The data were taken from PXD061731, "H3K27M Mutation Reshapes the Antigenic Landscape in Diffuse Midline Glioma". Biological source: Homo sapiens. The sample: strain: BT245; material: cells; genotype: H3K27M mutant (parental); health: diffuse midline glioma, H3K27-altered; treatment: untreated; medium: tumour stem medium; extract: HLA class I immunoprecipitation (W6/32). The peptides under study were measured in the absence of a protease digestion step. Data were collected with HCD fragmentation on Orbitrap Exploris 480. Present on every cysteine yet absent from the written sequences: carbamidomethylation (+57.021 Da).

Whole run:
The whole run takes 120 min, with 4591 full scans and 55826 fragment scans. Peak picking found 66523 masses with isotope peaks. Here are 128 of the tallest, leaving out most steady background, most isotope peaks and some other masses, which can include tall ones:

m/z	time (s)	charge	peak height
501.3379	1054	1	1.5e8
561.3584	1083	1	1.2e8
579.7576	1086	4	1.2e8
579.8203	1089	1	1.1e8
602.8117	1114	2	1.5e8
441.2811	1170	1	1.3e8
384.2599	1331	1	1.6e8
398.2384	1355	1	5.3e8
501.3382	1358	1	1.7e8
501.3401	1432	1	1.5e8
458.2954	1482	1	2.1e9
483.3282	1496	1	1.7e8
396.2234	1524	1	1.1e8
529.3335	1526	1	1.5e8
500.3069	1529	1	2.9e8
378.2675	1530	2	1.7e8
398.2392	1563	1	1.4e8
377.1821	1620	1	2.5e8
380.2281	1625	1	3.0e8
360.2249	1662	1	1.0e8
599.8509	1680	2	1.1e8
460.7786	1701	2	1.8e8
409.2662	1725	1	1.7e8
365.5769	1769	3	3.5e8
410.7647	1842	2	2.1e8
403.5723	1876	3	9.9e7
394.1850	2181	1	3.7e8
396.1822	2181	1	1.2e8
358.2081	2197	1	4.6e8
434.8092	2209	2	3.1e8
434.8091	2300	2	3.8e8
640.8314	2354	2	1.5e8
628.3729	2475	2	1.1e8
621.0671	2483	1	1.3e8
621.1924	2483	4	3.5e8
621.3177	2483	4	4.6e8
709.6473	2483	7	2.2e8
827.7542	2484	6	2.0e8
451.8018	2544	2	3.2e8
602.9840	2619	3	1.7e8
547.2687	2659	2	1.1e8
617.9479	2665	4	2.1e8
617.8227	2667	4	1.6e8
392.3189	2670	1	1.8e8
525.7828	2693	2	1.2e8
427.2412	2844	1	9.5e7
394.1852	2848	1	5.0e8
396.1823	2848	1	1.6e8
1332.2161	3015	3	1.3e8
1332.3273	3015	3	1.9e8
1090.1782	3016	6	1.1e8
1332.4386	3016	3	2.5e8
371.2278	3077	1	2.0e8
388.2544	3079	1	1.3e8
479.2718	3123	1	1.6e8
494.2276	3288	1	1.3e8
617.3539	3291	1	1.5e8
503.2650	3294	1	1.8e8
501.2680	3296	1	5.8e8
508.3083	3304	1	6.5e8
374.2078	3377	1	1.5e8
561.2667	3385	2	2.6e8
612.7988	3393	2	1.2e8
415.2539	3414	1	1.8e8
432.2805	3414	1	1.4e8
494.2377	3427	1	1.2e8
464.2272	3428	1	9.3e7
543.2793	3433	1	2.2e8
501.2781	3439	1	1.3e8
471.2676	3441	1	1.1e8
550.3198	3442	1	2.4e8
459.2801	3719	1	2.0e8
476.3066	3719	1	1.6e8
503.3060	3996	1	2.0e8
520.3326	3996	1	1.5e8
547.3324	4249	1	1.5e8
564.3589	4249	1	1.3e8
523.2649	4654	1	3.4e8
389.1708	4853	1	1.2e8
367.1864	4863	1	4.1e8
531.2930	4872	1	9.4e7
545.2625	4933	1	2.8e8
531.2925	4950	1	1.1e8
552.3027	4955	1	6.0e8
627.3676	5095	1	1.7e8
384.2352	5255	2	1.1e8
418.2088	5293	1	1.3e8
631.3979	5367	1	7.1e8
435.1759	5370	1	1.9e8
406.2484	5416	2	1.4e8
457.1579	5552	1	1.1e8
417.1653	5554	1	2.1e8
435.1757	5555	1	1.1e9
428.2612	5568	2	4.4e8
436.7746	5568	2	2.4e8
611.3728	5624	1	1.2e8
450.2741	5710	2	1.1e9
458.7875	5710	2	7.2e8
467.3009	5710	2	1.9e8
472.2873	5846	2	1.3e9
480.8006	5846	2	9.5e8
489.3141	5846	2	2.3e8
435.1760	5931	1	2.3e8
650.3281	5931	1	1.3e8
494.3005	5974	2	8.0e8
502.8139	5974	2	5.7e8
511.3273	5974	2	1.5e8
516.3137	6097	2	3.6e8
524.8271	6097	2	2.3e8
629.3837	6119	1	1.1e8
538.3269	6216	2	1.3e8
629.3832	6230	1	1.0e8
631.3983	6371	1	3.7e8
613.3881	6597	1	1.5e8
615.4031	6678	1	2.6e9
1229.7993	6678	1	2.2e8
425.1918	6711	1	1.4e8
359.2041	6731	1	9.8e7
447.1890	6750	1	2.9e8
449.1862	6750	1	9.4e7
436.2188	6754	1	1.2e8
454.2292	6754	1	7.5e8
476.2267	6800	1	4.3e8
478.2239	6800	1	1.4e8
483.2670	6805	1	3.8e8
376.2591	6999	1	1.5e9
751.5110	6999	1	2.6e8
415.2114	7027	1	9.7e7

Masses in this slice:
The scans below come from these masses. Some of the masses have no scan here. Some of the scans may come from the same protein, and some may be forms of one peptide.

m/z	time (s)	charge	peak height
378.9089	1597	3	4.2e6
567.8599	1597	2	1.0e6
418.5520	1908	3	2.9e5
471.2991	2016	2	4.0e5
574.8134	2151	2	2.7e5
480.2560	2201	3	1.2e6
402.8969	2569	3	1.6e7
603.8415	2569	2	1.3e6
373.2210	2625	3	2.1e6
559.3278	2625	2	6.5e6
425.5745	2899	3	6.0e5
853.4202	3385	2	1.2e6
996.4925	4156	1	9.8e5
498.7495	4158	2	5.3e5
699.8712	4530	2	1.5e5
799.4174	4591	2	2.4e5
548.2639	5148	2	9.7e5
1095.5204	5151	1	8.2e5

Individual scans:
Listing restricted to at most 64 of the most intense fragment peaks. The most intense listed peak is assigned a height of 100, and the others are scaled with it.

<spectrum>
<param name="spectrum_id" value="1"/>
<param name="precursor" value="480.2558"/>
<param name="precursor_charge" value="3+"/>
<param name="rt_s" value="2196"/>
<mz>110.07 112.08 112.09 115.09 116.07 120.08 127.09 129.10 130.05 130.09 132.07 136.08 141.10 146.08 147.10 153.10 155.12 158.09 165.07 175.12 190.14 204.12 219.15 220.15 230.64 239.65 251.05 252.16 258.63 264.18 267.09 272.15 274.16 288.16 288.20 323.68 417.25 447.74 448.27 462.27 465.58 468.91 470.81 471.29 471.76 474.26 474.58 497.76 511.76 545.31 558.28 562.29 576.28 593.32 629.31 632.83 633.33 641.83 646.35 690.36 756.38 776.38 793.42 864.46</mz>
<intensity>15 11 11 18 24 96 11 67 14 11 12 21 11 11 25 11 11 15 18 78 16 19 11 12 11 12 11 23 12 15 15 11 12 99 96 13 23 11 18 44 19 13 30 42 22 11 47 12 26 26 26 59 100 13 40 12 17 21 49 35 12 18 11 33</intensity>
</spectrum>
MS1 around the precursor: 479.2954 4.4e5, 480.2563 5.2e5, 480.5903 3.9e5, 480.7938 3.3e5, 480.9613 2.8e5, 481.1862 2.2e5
Fragment ions:
mz,ion
175.12,y1
288.20,y2
417.25,y3
545.31,y4
646.35,y5
864.46,y7
641.83,y10++
230.64,b3++
288.16,b4++
323.68,b5++
793.42,b6
447.74,b7++
511.76,b8++
576.28,b9++
632.83,b10++
158.09,y1-NH3
633.33,y10-NH3++
558.28,b4-NH3
629.31,b5-NH3
776.38,b6-NH3
474.26,prec-H2O+++
474.58,prec-NH3+++
112.09,immonium R-NH3
120.08,immonium F
Peptide call: RFRDAFTQELR (0.99)

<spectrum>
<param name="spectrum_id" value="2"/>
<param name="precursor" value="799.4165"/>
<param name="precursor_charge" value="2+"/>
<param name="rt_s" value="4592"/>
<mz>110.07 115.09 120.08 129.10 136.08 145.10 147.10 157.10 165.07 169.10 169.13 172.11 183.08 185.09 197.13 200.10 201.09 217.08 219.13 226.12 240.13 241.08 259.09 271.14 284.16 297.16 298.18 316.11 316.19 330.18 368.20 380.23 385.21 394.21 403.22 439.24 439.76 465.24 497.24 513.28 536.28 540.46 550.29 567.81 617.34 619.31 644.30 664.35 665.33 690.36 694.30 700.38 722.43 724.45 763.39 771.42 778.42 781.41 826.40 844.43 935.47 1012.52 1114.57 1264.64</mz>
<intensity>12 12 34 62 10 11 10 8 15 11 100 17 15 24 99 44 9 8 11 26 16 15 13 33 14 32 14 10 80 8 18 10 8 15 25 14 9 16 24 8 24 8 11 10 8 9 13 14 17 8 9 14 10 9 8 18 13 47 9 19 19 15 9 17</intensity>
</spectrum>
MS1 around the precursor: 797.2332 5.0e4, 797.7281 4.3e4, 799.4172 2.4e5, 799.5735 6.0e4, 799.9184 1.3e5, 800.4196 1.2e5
Fragment ions:
mz,ion
219.13,y2
316.19,y3
403.22,y4
200.10,b2
271.14,b3
368.20,b4
536.28,b6
664.35,b7
935.47,b10
298.18,y3-H2O
385.21,y4-H2O
183.08,b2-NH3
1264.64,b13-H2O
172.11,a2
240.13,internal-APA
284.16,internal-SPV
297.16,internal-QAP
394.21,internal-PAPQ
497.24,internal-PQAAE
644.30,internal-PQAAEF
120.08,immonium F
Peptide call: AQAPAPQAAEFLSPVT (0.98)

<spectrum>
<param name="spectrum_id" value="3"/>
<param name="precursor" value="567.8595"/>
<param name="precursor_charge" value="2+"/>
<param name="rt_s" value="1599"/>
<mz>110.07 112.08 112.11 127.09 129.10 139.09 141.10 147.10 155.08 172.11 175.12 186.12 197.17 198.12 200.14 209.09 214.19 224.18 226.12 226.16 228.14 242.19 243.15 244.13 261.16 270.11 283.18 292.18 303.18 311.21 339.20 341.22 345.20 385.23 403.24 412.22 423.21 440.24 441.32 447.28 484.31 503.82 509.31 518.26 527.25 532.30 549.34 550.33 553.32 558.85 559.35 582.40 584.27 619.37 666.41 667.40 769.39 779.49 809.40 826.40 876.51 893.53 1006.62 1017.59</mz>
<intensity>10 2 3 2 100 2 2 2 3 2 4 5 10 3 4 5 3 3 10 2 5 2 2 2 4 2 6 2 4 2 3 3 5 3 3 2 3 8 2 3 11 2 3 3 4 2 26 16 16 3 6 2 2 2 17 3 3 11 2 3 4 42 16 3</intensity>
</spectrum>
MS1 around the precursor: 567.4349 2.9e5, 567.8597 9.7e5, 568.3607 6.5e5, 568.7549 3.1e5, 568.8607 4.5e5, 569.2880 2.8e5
Fragment ions:
mz,ion
175.12,y1
440.24,y3
553.32,y4
666.41,y5
779.49,y6
893.53,y7
1006.62,y8
503.82,y8++
242.19,b2
582.40,b5
423.21,y3-NH3
876.51,y7-NH3
224.18,b2-H2O
339.20,b3-NH3
226.16,b4-H2O++
214.19,a2
558.85,prec-H2O++
559.35,prec-NH3++
341.22,internal-INL
110.07,immonium H
Peptide call: KINLIIHQR (0.99)

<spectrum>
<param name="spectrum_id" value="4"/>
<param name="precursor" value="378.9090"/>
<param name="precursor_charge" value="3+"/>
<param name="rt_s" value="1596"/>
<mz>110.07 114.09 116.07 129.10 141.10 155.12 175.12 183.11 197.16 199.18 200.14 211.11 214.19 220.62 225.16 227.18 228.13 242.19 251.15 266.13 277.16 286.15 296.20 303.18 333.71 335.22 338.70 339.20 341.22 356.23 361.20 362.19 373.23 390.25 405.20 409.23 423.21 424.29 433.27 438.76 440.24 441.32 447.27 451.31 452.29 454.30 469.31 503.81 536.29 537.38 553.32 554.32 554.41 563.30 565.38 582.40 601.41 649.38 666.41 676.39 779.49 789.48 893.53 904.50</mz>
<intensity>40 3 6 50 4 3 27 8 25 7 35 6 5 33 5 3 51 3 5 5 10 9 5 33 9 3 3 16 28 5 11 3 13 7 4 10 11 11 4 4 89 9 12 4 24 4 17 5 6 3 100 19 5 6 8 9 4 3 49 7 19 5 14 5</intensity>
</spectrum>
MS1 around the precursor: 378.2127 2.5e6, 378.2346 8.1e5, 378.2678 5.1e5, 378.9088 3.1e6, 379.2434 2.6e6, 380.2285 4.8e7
The same neutral mass as scan 3, at another charge and at about the same time. The peaks in common include scan 3's b5, y1, y3, y4, y5, y6, y7 and y8++.
Fragment ions:
mz,ion
175.12,y1
303.18,y2
440.24,y3
220.62,y3++
553.32,y4
277.16,y4++
666.41,y5
333.71,y5++
779.49,y6
390.25,y6++
893.53,y7
447.27,y7++
503.81,y8++
242.19,b2
356.23,b3
469.31,b4
582.40,b5
286.15,y2-NH3
423.21,y3-NH3
536.29,y4-NH3
649.38,y5-NH3
438.76,y7-NH3++
225.16,b2-NH3
339.20,b3-NH3
452.29,b4-NH3
565.38,b5-NH3
214.19,a2
441.32,a4
373.23,prec-NH3+++
199.18,internal-LI-CO
200.14,internal-IN-CO
227.18,internal-LI
228.13,internal-IN
251.15,internal-IH
266.13,internal-HQ
341.22,internal-INL
454.30,internal-INLI
110.07,immonium H
Peptide call: KINLIIHQR (0.99)

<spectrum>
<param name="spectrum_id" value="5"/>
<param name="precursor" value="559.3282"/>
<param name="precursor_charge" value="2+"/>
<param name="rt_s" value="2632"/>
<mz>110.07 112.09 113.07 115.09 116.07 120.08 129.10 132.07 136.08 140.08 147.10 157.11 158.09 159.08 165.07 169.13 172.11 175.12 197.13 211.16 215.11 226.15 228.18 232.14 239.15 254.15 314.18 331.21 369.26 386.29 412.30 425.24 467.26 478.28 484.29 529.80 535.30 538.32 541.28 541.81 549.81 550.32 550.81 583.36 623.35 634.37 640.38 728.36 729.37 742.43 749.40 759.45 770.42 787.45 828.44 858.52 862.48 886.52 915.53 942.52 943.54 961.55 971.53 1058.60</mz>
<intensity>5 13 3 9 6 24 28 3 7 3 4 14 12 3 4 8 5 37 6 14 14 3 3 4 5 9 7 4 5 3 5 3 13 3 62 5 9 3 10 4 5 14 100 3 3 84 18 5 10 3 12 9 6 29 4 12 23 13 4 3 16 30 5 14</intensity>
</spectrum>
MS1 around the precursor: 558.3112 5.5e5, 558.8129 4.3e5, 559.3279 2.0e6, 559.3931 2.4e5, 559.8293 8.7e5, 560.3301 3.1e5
Fragment ions:
mz,ion
175.12,y1
232.14,y2
331.21,y3
478.28,y4
535.30,y5
634.37,y6
749.40,y7
862.48,y8
961.55,y9
369.26,b3
484.29,b4
583.36,b5
640.38,b6
787.45,b7
886.52,b8
943.54,b9
157.11,y1-H2O
158.09,y1-NH3
215.11,y2-NH3
314.18,y3-NH3
239.15,b2-NH3
467.26,b4-NH3
623.35,b6-NH3
770.42,b7-NH3
228.18,a2
759.45,a7
858.52,a8
550.81,prec-NH3++
112.09,immonium R-NH3
120.08,immonium F
Peptide call: RVLDVGFVGR (0.99)

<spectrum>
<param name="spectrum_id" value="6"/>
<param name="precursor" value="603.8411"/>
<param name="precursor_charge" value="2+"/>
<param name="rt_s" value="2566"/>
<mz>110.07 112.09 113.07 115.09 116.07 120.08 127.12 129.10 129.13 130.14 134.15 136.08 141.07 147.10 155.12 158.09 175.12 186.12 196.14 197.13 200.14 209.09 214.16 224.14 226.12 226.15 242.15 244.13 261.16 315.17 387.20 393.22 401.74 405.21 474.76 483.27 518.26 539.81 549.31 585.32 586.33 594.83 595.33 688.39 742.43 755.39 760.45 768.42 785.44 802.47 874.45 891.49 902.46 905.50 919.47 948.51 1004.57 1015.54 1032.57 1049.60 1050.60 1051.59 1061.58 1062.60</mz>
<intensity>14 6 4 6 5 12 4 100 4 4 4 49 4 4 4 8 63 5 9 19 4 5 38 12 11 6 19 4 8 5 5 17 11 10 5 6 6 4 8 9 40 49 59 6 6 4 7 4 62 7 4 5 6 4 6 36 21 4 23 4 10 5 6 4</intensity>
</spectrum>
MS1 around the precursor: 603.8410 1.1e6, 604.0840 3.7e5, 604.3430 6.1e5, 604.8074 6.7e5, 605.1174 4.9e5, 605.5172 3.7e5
Fragment ions:
mz,ion
175.12,y1
549.31,y4
802.47,y6
401.74,y6++
483.27,y7++
539.81,y8++
242.15,b2
405.21,b3
919.47,b7
1032.57,b8
158.09,y1-NH3
688.39,y5-NH3
785.44,y6-NH3
393.22,y6-NH3++
948.51,y7-NH3
474.76,y7-NH3++
1061.58,y8-NH3
224.14,b2-H2O
387.20,b3-H2O
755.39,b6-NH3
902.46,b7-NH3
1015.54,b8-NH3
214.16,a2
891.49,a7
1004.57,a8
594.83,prec-H2O++
595.33,prec-NH3++
112.09,immonium R-NH3
120.08,immonium F
136.08,immonium Y
Peptide call: QLYPRNFLR (0.99)

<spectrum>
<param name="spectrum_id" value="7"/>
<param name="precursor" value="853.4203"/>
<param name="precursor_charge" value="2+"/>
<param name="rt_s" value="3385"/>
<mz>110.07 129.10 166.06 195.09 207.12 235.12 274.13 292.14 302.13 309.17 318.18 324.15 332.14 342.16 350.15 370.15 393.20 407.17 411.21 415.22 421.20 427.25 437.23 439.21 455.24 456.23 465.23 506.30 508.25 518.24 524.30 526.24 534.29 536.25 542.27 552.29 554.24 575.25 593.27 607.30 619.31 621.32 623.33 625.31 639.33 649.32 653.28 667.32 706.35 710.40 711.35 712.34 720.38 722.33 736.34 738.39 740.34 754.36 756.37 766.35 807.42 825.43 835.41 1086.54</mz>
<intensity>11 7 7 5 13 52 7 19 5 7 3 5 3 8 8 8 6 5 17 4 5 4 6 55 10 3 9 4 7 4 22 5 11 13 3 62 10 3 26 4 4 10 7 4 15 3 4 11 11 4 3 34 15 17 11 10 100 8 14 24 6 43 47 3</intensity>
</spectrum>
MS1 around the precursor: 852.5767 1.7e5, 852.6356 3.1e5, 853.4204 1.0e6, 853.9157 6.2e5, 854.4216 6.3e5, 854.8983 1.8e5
Fragment ions:
mz,ion
318.18,y2
536.25,y4
534.29,b5
738.39,b7
825.43,b8
518.24,y4-H2O
720.38,b7-H2O
807.42,b8-H2O
Peptide call: FLSSVGFSVVM(ox)MSIW (0.85); FLSSVGFSVVMM(ox)SIW (0.05)

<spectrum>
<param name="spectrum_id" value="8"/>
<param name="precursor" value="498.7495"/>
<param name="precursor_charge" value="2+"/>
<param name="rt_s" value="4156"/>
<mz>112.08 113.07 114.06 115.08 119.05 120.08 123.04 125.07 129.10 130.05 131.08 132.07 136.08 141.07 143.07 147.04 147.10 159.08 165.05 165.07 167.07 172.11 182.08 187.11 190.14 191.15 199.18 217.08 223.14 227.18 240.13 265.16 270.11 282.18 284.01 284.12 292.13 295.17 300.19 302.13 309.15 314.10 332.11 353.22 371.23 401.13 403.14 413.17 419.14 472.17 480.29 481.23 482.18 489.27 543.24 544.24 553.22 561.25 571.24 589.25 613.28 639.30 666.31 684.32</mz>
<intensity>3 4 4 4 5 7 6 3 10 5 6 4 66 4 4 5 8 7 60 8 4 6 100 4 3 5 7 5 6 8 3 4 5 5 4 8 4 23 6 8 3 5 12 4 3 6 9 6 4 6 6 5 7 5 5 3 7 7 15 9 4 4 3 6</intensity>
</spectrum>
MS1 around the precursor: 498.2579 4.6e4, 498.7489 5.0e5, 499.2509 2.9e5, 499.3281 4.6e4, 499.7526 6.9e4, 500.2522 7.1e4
Fragment ions:
mz,ion
182.08,y1
295.17,y2
159.08,b2
403.14,b4
589.25,b6
141.07,b2-H2O
270.11,b3-H2O
472.17,b5-H2O
571.24,b6-H2O
684.32,b7-H2O
131.08,a2
561.25,a6
187.11,internal-SV
199.18,internal-LL-CO
217.08,internal-SE
227.18,internal-LL
282.18,internal-SVL-H2O
284.12,internal-DSV-H2O
300.19,internal-SVL
302.13,internal-DSV
314.10,internal-SED-H2O
332.11,internal-SED
419.14,internal-SEDS
136.08,immonium Y
Peptide call: ASEDSVLLY (0.99)

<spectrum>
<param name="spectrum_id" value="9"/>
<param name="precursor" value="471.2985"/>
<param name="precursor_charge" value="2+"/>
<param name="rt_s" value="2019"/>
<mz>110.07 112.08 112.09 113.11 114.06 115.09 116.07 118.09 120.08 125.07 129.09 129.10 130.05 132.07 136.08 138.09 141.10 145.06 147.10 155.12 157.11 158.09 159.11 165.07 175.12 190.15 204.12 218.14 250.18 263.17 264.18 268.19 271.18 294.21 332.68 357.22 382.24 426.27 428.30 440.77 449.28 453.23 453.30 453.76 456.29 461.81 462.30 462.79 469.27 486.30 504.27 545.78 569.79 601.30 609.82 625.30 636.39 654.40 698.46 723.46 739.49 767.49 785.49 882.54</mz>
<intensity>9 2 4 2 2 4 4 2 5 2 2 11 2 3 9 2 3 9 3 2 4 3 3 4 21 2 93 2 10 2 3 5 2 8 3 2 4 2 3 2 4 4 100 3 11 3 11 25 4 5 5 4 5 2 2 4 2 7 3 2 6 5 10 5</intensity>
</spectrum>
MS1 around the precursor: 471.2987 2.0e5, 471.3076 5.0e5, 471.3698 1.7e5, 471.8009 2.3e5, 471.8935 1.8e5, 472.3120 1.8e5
Fragment ions:
mz,ion
175.12,y1
486.30,y4
698.46,y6
785.49,y7
357.22,b3
456.29,b4
654.40,b6
767.49,b7
157.11,y1-H2O
158.09,y1-NH3
271.18,y2-NH3
469.27,y4-NH3
636.39,b6-H2O
428.30,a4
739.49,a7
462.30,prec-H2O++
462.79,prec-NH3++
112.09,immonium R-NH3
Peptide call: RSLVPTLR (0.98)

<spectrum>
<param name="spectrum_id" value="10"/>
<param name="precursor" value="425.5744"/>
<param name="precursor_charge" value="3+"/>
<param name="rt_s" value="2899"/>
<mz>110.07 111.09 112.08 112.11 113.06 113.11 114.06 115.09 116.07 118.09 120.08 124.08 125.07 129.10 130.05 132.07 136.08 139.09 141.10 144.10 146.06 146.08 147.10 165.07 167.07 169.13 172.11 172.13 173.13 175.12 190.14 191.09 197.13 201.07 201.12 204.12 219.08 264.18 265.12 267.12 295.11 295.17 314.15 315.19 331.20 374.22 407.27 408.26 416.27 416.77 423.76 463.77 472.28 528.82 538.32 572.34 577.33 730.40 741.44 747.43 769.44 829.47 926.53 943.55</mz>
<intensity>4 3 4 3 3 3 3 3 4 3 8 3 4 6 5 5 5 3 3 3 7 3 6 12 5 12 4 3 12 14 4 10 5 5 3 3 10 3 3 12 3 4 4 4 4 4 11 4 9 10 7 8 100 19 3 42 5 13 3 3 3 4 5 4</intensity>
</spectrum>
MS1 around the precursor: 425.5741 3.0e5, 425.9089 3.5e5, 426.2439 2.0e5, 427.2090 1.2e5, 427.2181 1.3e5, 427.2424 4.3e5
Fragment ions:
mz,ion
175.12,y1
747.43,y6
374.22,y6++
423.76,y7++
943.55,y8
472.28,y8++
315.19,y8+++
528.82,y9++
572.34,y10++
219.08,b2
730.40,y6-NH3
829.47,y7-NH3
926.53,y8-NH3
463.77,y8-NH3++
201.07,b2-H2O
314.15,b3-H2O
191.09,a2
169.13,internal-PV-CO
173.13,internal-SI-CO
197.13,internal-PV
201.12,internal-SI
Peptide call: MSIPVTMRAIR (0.99)

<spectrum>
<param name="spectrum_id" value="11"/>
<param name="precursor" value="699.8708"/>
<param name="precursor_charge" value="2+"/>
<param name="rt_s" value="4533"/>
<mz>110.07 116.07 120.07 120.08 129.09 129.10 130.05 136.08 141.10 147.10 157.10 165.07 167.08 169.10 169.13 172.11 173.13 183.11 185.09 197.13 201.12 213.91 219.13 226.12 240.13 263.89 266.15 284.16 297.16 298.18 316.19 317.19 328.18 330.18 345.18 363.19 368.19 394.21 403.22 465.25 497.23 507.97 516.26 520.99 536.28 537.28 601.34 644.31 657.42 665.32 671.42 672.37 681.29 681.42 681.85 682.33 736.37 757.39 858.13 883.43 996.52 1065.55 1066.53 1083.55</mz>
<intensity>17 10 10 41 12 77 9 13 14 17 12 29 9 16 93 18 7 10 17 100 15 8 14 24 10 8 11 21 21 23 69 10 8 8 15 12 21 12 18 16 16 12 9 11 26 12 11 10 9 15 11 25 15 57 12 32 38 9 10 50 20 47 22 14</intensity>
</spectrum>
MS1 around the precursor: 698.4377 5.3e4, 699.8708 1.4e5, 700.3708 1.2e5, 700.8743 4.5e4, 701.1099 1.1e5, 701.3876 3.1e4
Against scan 2, the neutral mass is about 199.09 Da lighter. Shared peaks include scan 2's y2, y3 and y4. Moved by the same mass: scan 2's b4 to 169.10 (b2 here), b7 to 465.25 (b5 here), b10 to 736.37 (b8 here).
Fragment ions:
mz,ion
120.07,y1
219.13,y2
316.19,y3
403.22,y4
169.10,b2
240.13,b3
465.25,b5
536.28,b6
736.37,b8
883.43,b9
996.52,b10
1083.55,b11
201.12,y2-H2O
298.18,y3-H2O
1065.55,b11-H2O
1066.53,b11-NH3
141.10,a2
266.15,internal-PAP
284.16,internal-SPV
297.16,internal-APQ
368.19,internal-APQA
394.21,internal-PAPQ
497.23,internal-PQAAE
644.31,internal-PQAAEF
120.08,immonium F
Peptide call: APAPQAAEFLSPVT (0.99)

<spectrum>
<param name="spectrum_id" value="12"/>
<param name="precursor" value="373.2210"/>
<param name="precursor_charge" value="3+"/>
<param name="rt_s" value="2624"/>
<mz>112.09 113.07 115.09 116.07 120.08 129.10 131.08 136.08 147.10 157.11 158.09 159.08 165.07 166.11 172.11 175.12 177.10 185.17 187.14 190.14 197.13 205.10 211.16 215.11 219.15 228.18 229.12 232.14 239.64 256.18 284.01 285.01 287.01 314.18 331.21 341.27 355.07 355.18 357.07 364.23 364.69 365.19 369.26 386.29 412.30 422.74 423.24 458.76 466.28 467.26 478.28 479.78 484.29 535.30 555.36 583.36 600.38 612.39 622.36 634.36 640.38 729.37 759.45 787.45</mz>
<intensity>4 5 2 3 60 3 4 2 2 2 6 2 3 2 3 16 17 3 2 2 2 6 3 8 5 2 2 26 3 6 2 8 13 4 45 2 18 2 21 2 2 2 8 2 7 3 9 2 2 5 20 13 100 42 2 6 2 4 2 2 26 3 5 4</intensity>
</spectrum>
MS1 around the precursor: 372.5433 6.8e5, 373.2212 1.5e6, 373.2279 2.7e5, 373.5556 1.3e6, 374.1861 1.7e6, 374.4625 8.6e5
Same neutral mass as scan 5, in a different charge state and at about the same time. The peaks in common include scan 5's b6, b7, y1, y2, y3, y4, y5 and y6.
Fragment ions:
mz,ion
175.12,y1
232.14,y2
331.21,y3
166.11,y3++
478.28,y4
239.64,y4++
535.30,y5
634.36,y6
256.18,b2
369.26,b3
484.29,b4
583.36,b5
640.38,b6
787.45,b7
158.09,y1-NH3
215.11,y2-NH3
314.18,y3-NH3
422.74,y8-H2O++
120.08,b2-NH3++
466.28,b4-H2O
467.26,b4-NH3
228.18,a2
341.27,a3
555.36,a5
612.39,a6
759.45,a7
177.10,internal-GF-CO
205.10,internal-GF
229.12,internal-LD
112.09,immonium R-NH3
Peptide call: RVLDVGFVGR (0.99)

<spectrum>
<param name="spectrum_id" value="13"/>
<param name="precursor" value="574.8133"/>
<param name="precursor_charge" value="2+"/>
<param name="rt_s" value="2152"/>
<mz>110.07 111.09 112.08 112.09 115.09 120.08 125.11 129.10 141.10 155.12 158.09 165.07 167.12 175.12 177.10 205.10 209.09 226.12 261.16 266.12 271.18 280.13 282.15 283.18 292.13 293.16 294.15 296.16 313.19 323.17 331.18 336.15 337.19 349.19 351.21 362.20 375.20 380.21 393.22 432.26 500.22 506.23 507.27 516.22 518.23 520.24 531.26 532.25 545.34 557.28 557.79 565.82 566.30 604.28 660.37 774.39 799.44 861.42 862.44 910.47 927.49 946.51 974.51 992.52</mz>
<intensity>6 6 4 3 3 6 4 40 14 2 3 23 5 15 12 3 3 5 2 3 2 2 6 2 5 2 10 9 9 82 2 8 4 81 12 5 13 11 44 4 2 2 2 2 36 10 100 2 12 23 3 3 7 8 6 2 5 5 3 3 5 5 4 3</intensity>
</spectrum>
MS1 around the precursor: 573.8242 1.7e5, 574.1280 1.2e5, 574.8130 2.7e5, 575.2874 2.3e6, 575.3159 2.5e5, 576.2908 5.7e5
Fragment ions:
mz,ion
175.12,y1
432.26,y4
545.34,y5
660.37,y6
205.10,b2
604.28,b5
774.39,b7
861.42,b8
974.51,b9
158.09,y1-NH3
271.18,y2-NH3
799.44,y7-NH3
177.10,a2
946.51,a9
566.30,prec-NH3++
112.09,immonium R-NH3
120.08,immonium F
Peptide call: GFQRDLGSLR (0.90)

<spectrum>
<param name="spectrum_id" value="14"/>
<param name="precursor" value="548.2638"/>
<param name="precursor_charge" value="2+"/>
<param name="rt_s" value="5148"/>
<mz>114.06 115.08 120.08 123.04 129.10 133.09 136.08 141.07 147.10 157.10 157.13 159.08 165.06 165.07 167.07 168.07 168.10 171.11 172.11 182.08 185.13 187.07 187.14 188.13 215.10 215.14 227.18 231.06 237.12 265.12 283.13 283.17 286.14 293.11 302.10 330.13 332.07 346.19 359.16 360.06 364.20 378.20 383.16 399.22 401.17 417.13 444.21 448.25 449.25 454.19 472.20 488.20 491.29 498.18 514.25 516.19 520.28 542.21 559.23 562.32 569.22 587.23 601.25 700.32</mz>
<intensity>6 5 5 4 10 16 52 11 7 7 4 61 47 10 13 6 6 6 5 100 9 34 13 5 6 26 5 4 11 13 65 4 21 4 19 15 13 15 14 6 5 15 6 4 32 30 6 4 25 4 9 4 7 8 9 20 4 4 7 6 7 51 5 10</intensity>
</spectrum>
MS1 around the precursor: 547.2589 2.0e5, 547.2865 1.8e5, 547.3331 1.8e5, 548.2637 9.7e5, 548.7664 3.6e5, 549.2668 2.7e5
Fragment ions:
mz,ion
182.08,y1
283.13,y2
187.07,b2
302.10,b3
417.13,b4
516.19,b5
587.23,b6
265.12,y2-H2O
378.20,y3-H2O
491.29,y4-H2O
562.32,y5-H2O
498.18,b5-H2O
569.22,b6-H2O
159.08,a2
488.20,a5
559.23,a6
157.13,internal-AI-CO
171.11,internal-VA
185.13,internal-AI
187.14,internal-LT-CO
215.10,internal-DV
215.14,internal-LT
227.18,internal-IL
231.06,internal-DD
286.14,internal-DVA
330.13,internal-DDV
399.22,internal-DVAI
401.17,internal-ADDV
136.08,immonium Y
Peptide call: DADDVAILTY (0.99)

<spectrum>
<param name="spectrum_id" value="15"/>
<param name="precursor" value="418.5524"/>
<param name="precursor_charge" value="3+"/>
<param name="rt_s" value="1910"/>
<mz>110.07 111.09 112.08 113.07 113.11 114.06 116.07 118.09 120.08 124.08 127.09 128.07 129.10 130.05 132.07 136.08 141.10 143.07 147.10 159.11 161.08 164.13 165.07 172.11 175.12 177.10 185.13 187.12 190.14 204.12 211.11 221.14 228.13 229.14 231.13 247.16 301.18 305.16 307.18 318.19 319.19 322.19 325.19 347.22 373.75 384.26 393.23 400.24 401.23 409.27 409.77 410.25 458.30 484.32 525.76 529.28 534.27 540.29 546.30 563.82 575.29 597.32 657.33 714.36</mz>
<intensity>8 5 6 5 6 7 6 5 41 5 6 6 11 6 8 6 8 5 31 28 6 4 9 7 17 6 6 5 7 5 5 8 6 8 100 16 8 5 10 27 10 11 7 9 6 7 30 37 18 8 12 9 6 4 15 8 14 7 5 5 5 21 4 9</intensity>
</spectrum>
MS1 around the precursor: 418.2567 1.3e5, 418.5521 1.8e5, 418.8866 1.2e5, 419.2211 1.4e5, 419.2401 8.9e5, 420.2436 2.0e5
Fragment ions:
mz,ion
175.12,y1
322.19,y2
393.23,y3
540.29,y4
597.32,y5
534.27,y9++
172.11,b3++
529.28,b5
657.33,b6
714.36,b7
305.16,y2-NH3
525.76,y9-NH3++
159.11,a2
120.08,immonium F
Peptide call: SVREGQGFAFR (0.99)

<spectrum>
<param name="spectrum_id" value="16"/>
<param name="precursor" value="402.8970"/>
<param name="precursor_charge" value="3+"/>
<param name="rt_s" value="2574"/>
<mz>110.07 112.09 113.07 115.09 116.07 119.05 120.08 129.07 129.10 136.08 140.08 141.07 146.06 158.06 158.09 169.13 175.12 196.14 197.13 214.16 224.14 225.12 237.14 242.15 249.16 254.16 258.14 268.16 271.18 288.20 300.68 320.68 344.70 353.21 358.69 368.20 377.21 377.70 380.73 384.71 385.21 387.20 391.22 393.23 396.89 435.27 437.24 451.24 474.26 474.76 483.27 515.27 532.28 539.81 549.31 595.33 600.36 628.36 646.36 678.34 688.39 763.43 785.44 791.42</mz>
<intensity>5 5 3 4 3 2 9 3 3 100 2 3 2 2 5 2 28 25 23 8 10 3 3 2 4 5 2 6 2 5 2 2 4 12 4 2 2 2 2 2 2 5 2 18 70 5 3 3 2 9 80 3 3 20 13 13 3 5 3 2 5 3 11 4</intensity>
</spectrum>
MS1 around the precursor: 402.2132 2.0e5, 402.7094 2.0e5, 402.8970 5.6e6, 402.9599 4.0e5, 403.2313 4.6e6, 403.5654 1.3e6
Same neutral mass as scan 6, in a different charge state and at about the same time. Recurring here: that scan's b2, y1, y4, y7++ and y8++.
Fragment ions:
mz,ion
175.12,y1
288.20,y2
435.27,y3
549.31,y4
353.21,y5++
268.16,y6+++
483.27,y7++
539.81,y8++
242.15,b2
158.09,y1-NH3
271.18,y2-NH3
688.39,y5-NH3
344.70,y5-NH3++
785.44,y6-NH3
393.23,y6-NH3++
474.76,y7-NH3++
224.14,b2-H2O
225.12,b2-NH3
387.20,b3-H2O
320.68,b5-H2O++
377.70,b6-H2O++
451.24,b7-H2O++
214.16,a2
396.89,prec-H2O+++
254.16,internal-PR
368.20,internal-PRN
515.27,internal-PRNF
628.36,internal-PRNFL
112.09,immonium R-NH3
120.08,immonium F
136.08,immonium Y
Peptide call: QLYPRNFLR (0.99)

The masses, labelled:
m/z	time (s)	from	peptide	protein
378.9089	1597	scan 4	KINLIIHQR	ZNF777
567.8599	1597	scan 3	KINLIIHQR	ZNF777
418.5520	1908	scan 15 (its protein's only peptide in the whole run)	SVREGQGFAFR	CCDC59 (rests on one peptide)
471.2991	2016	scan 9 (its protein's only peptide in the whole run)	RSLVPTLR	WSCD1 (rests on one peptide)
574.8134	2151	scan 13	GFQRDLGSLR	SREBF2
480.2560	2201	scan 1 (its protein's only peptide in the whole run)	RFRDAFTQELR	NCBP2AS2 (rests on one peptide)
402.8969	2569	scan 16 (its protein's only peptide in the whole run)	QLYPRNFLR	MRPL41 (rests on one peptide)
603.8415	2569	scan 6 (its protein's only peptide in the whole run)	QLYPRNFLR	MRPL41 (rests on one peptide)
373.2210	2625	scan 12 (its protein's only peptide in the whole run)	RVLDVGFVGR	TIMM29 (rests on one peptide)
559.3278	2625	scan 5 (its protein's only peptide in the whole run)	RVLDVGFVGR	TIMM29 (rests on one peptide)
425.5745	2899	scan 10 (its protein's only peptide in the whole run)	MSIPVTMRAIR	MED1 (rests on one peptide)
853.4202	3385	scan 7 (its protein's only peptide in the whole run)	FLSSVGFSVVM(ox)MSIW (site uncertain)	MFSD8 (rests on one peptide)
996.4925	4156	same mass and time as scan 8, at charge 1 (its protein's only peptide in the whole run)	ASEDSVLLY	CHAF1B (rests on one peptide)
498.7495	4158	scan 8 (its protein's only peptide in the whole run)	ASEDSVLLY	CHAF1B (rests on one peptide)
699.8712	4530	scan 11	APAPQAAEFLSPVT	SLC19A1
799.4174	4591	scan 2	AQAPAPQAAEFLSPVT	SLC19A1
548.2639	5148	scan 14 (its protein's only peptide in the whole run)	DADDVAILTY	TERF2IP (rests on one peptide)
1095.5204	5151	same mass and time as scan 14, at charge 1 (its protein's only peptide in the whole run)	DADDVAILTY	TERF2IP (rests on one peptide)

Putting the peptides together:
- Scans 2 and 11: 2 peptides of Reduced folate transporter (SLC19A1, P41440). These scans cover residues 526-541 of its 591 residues.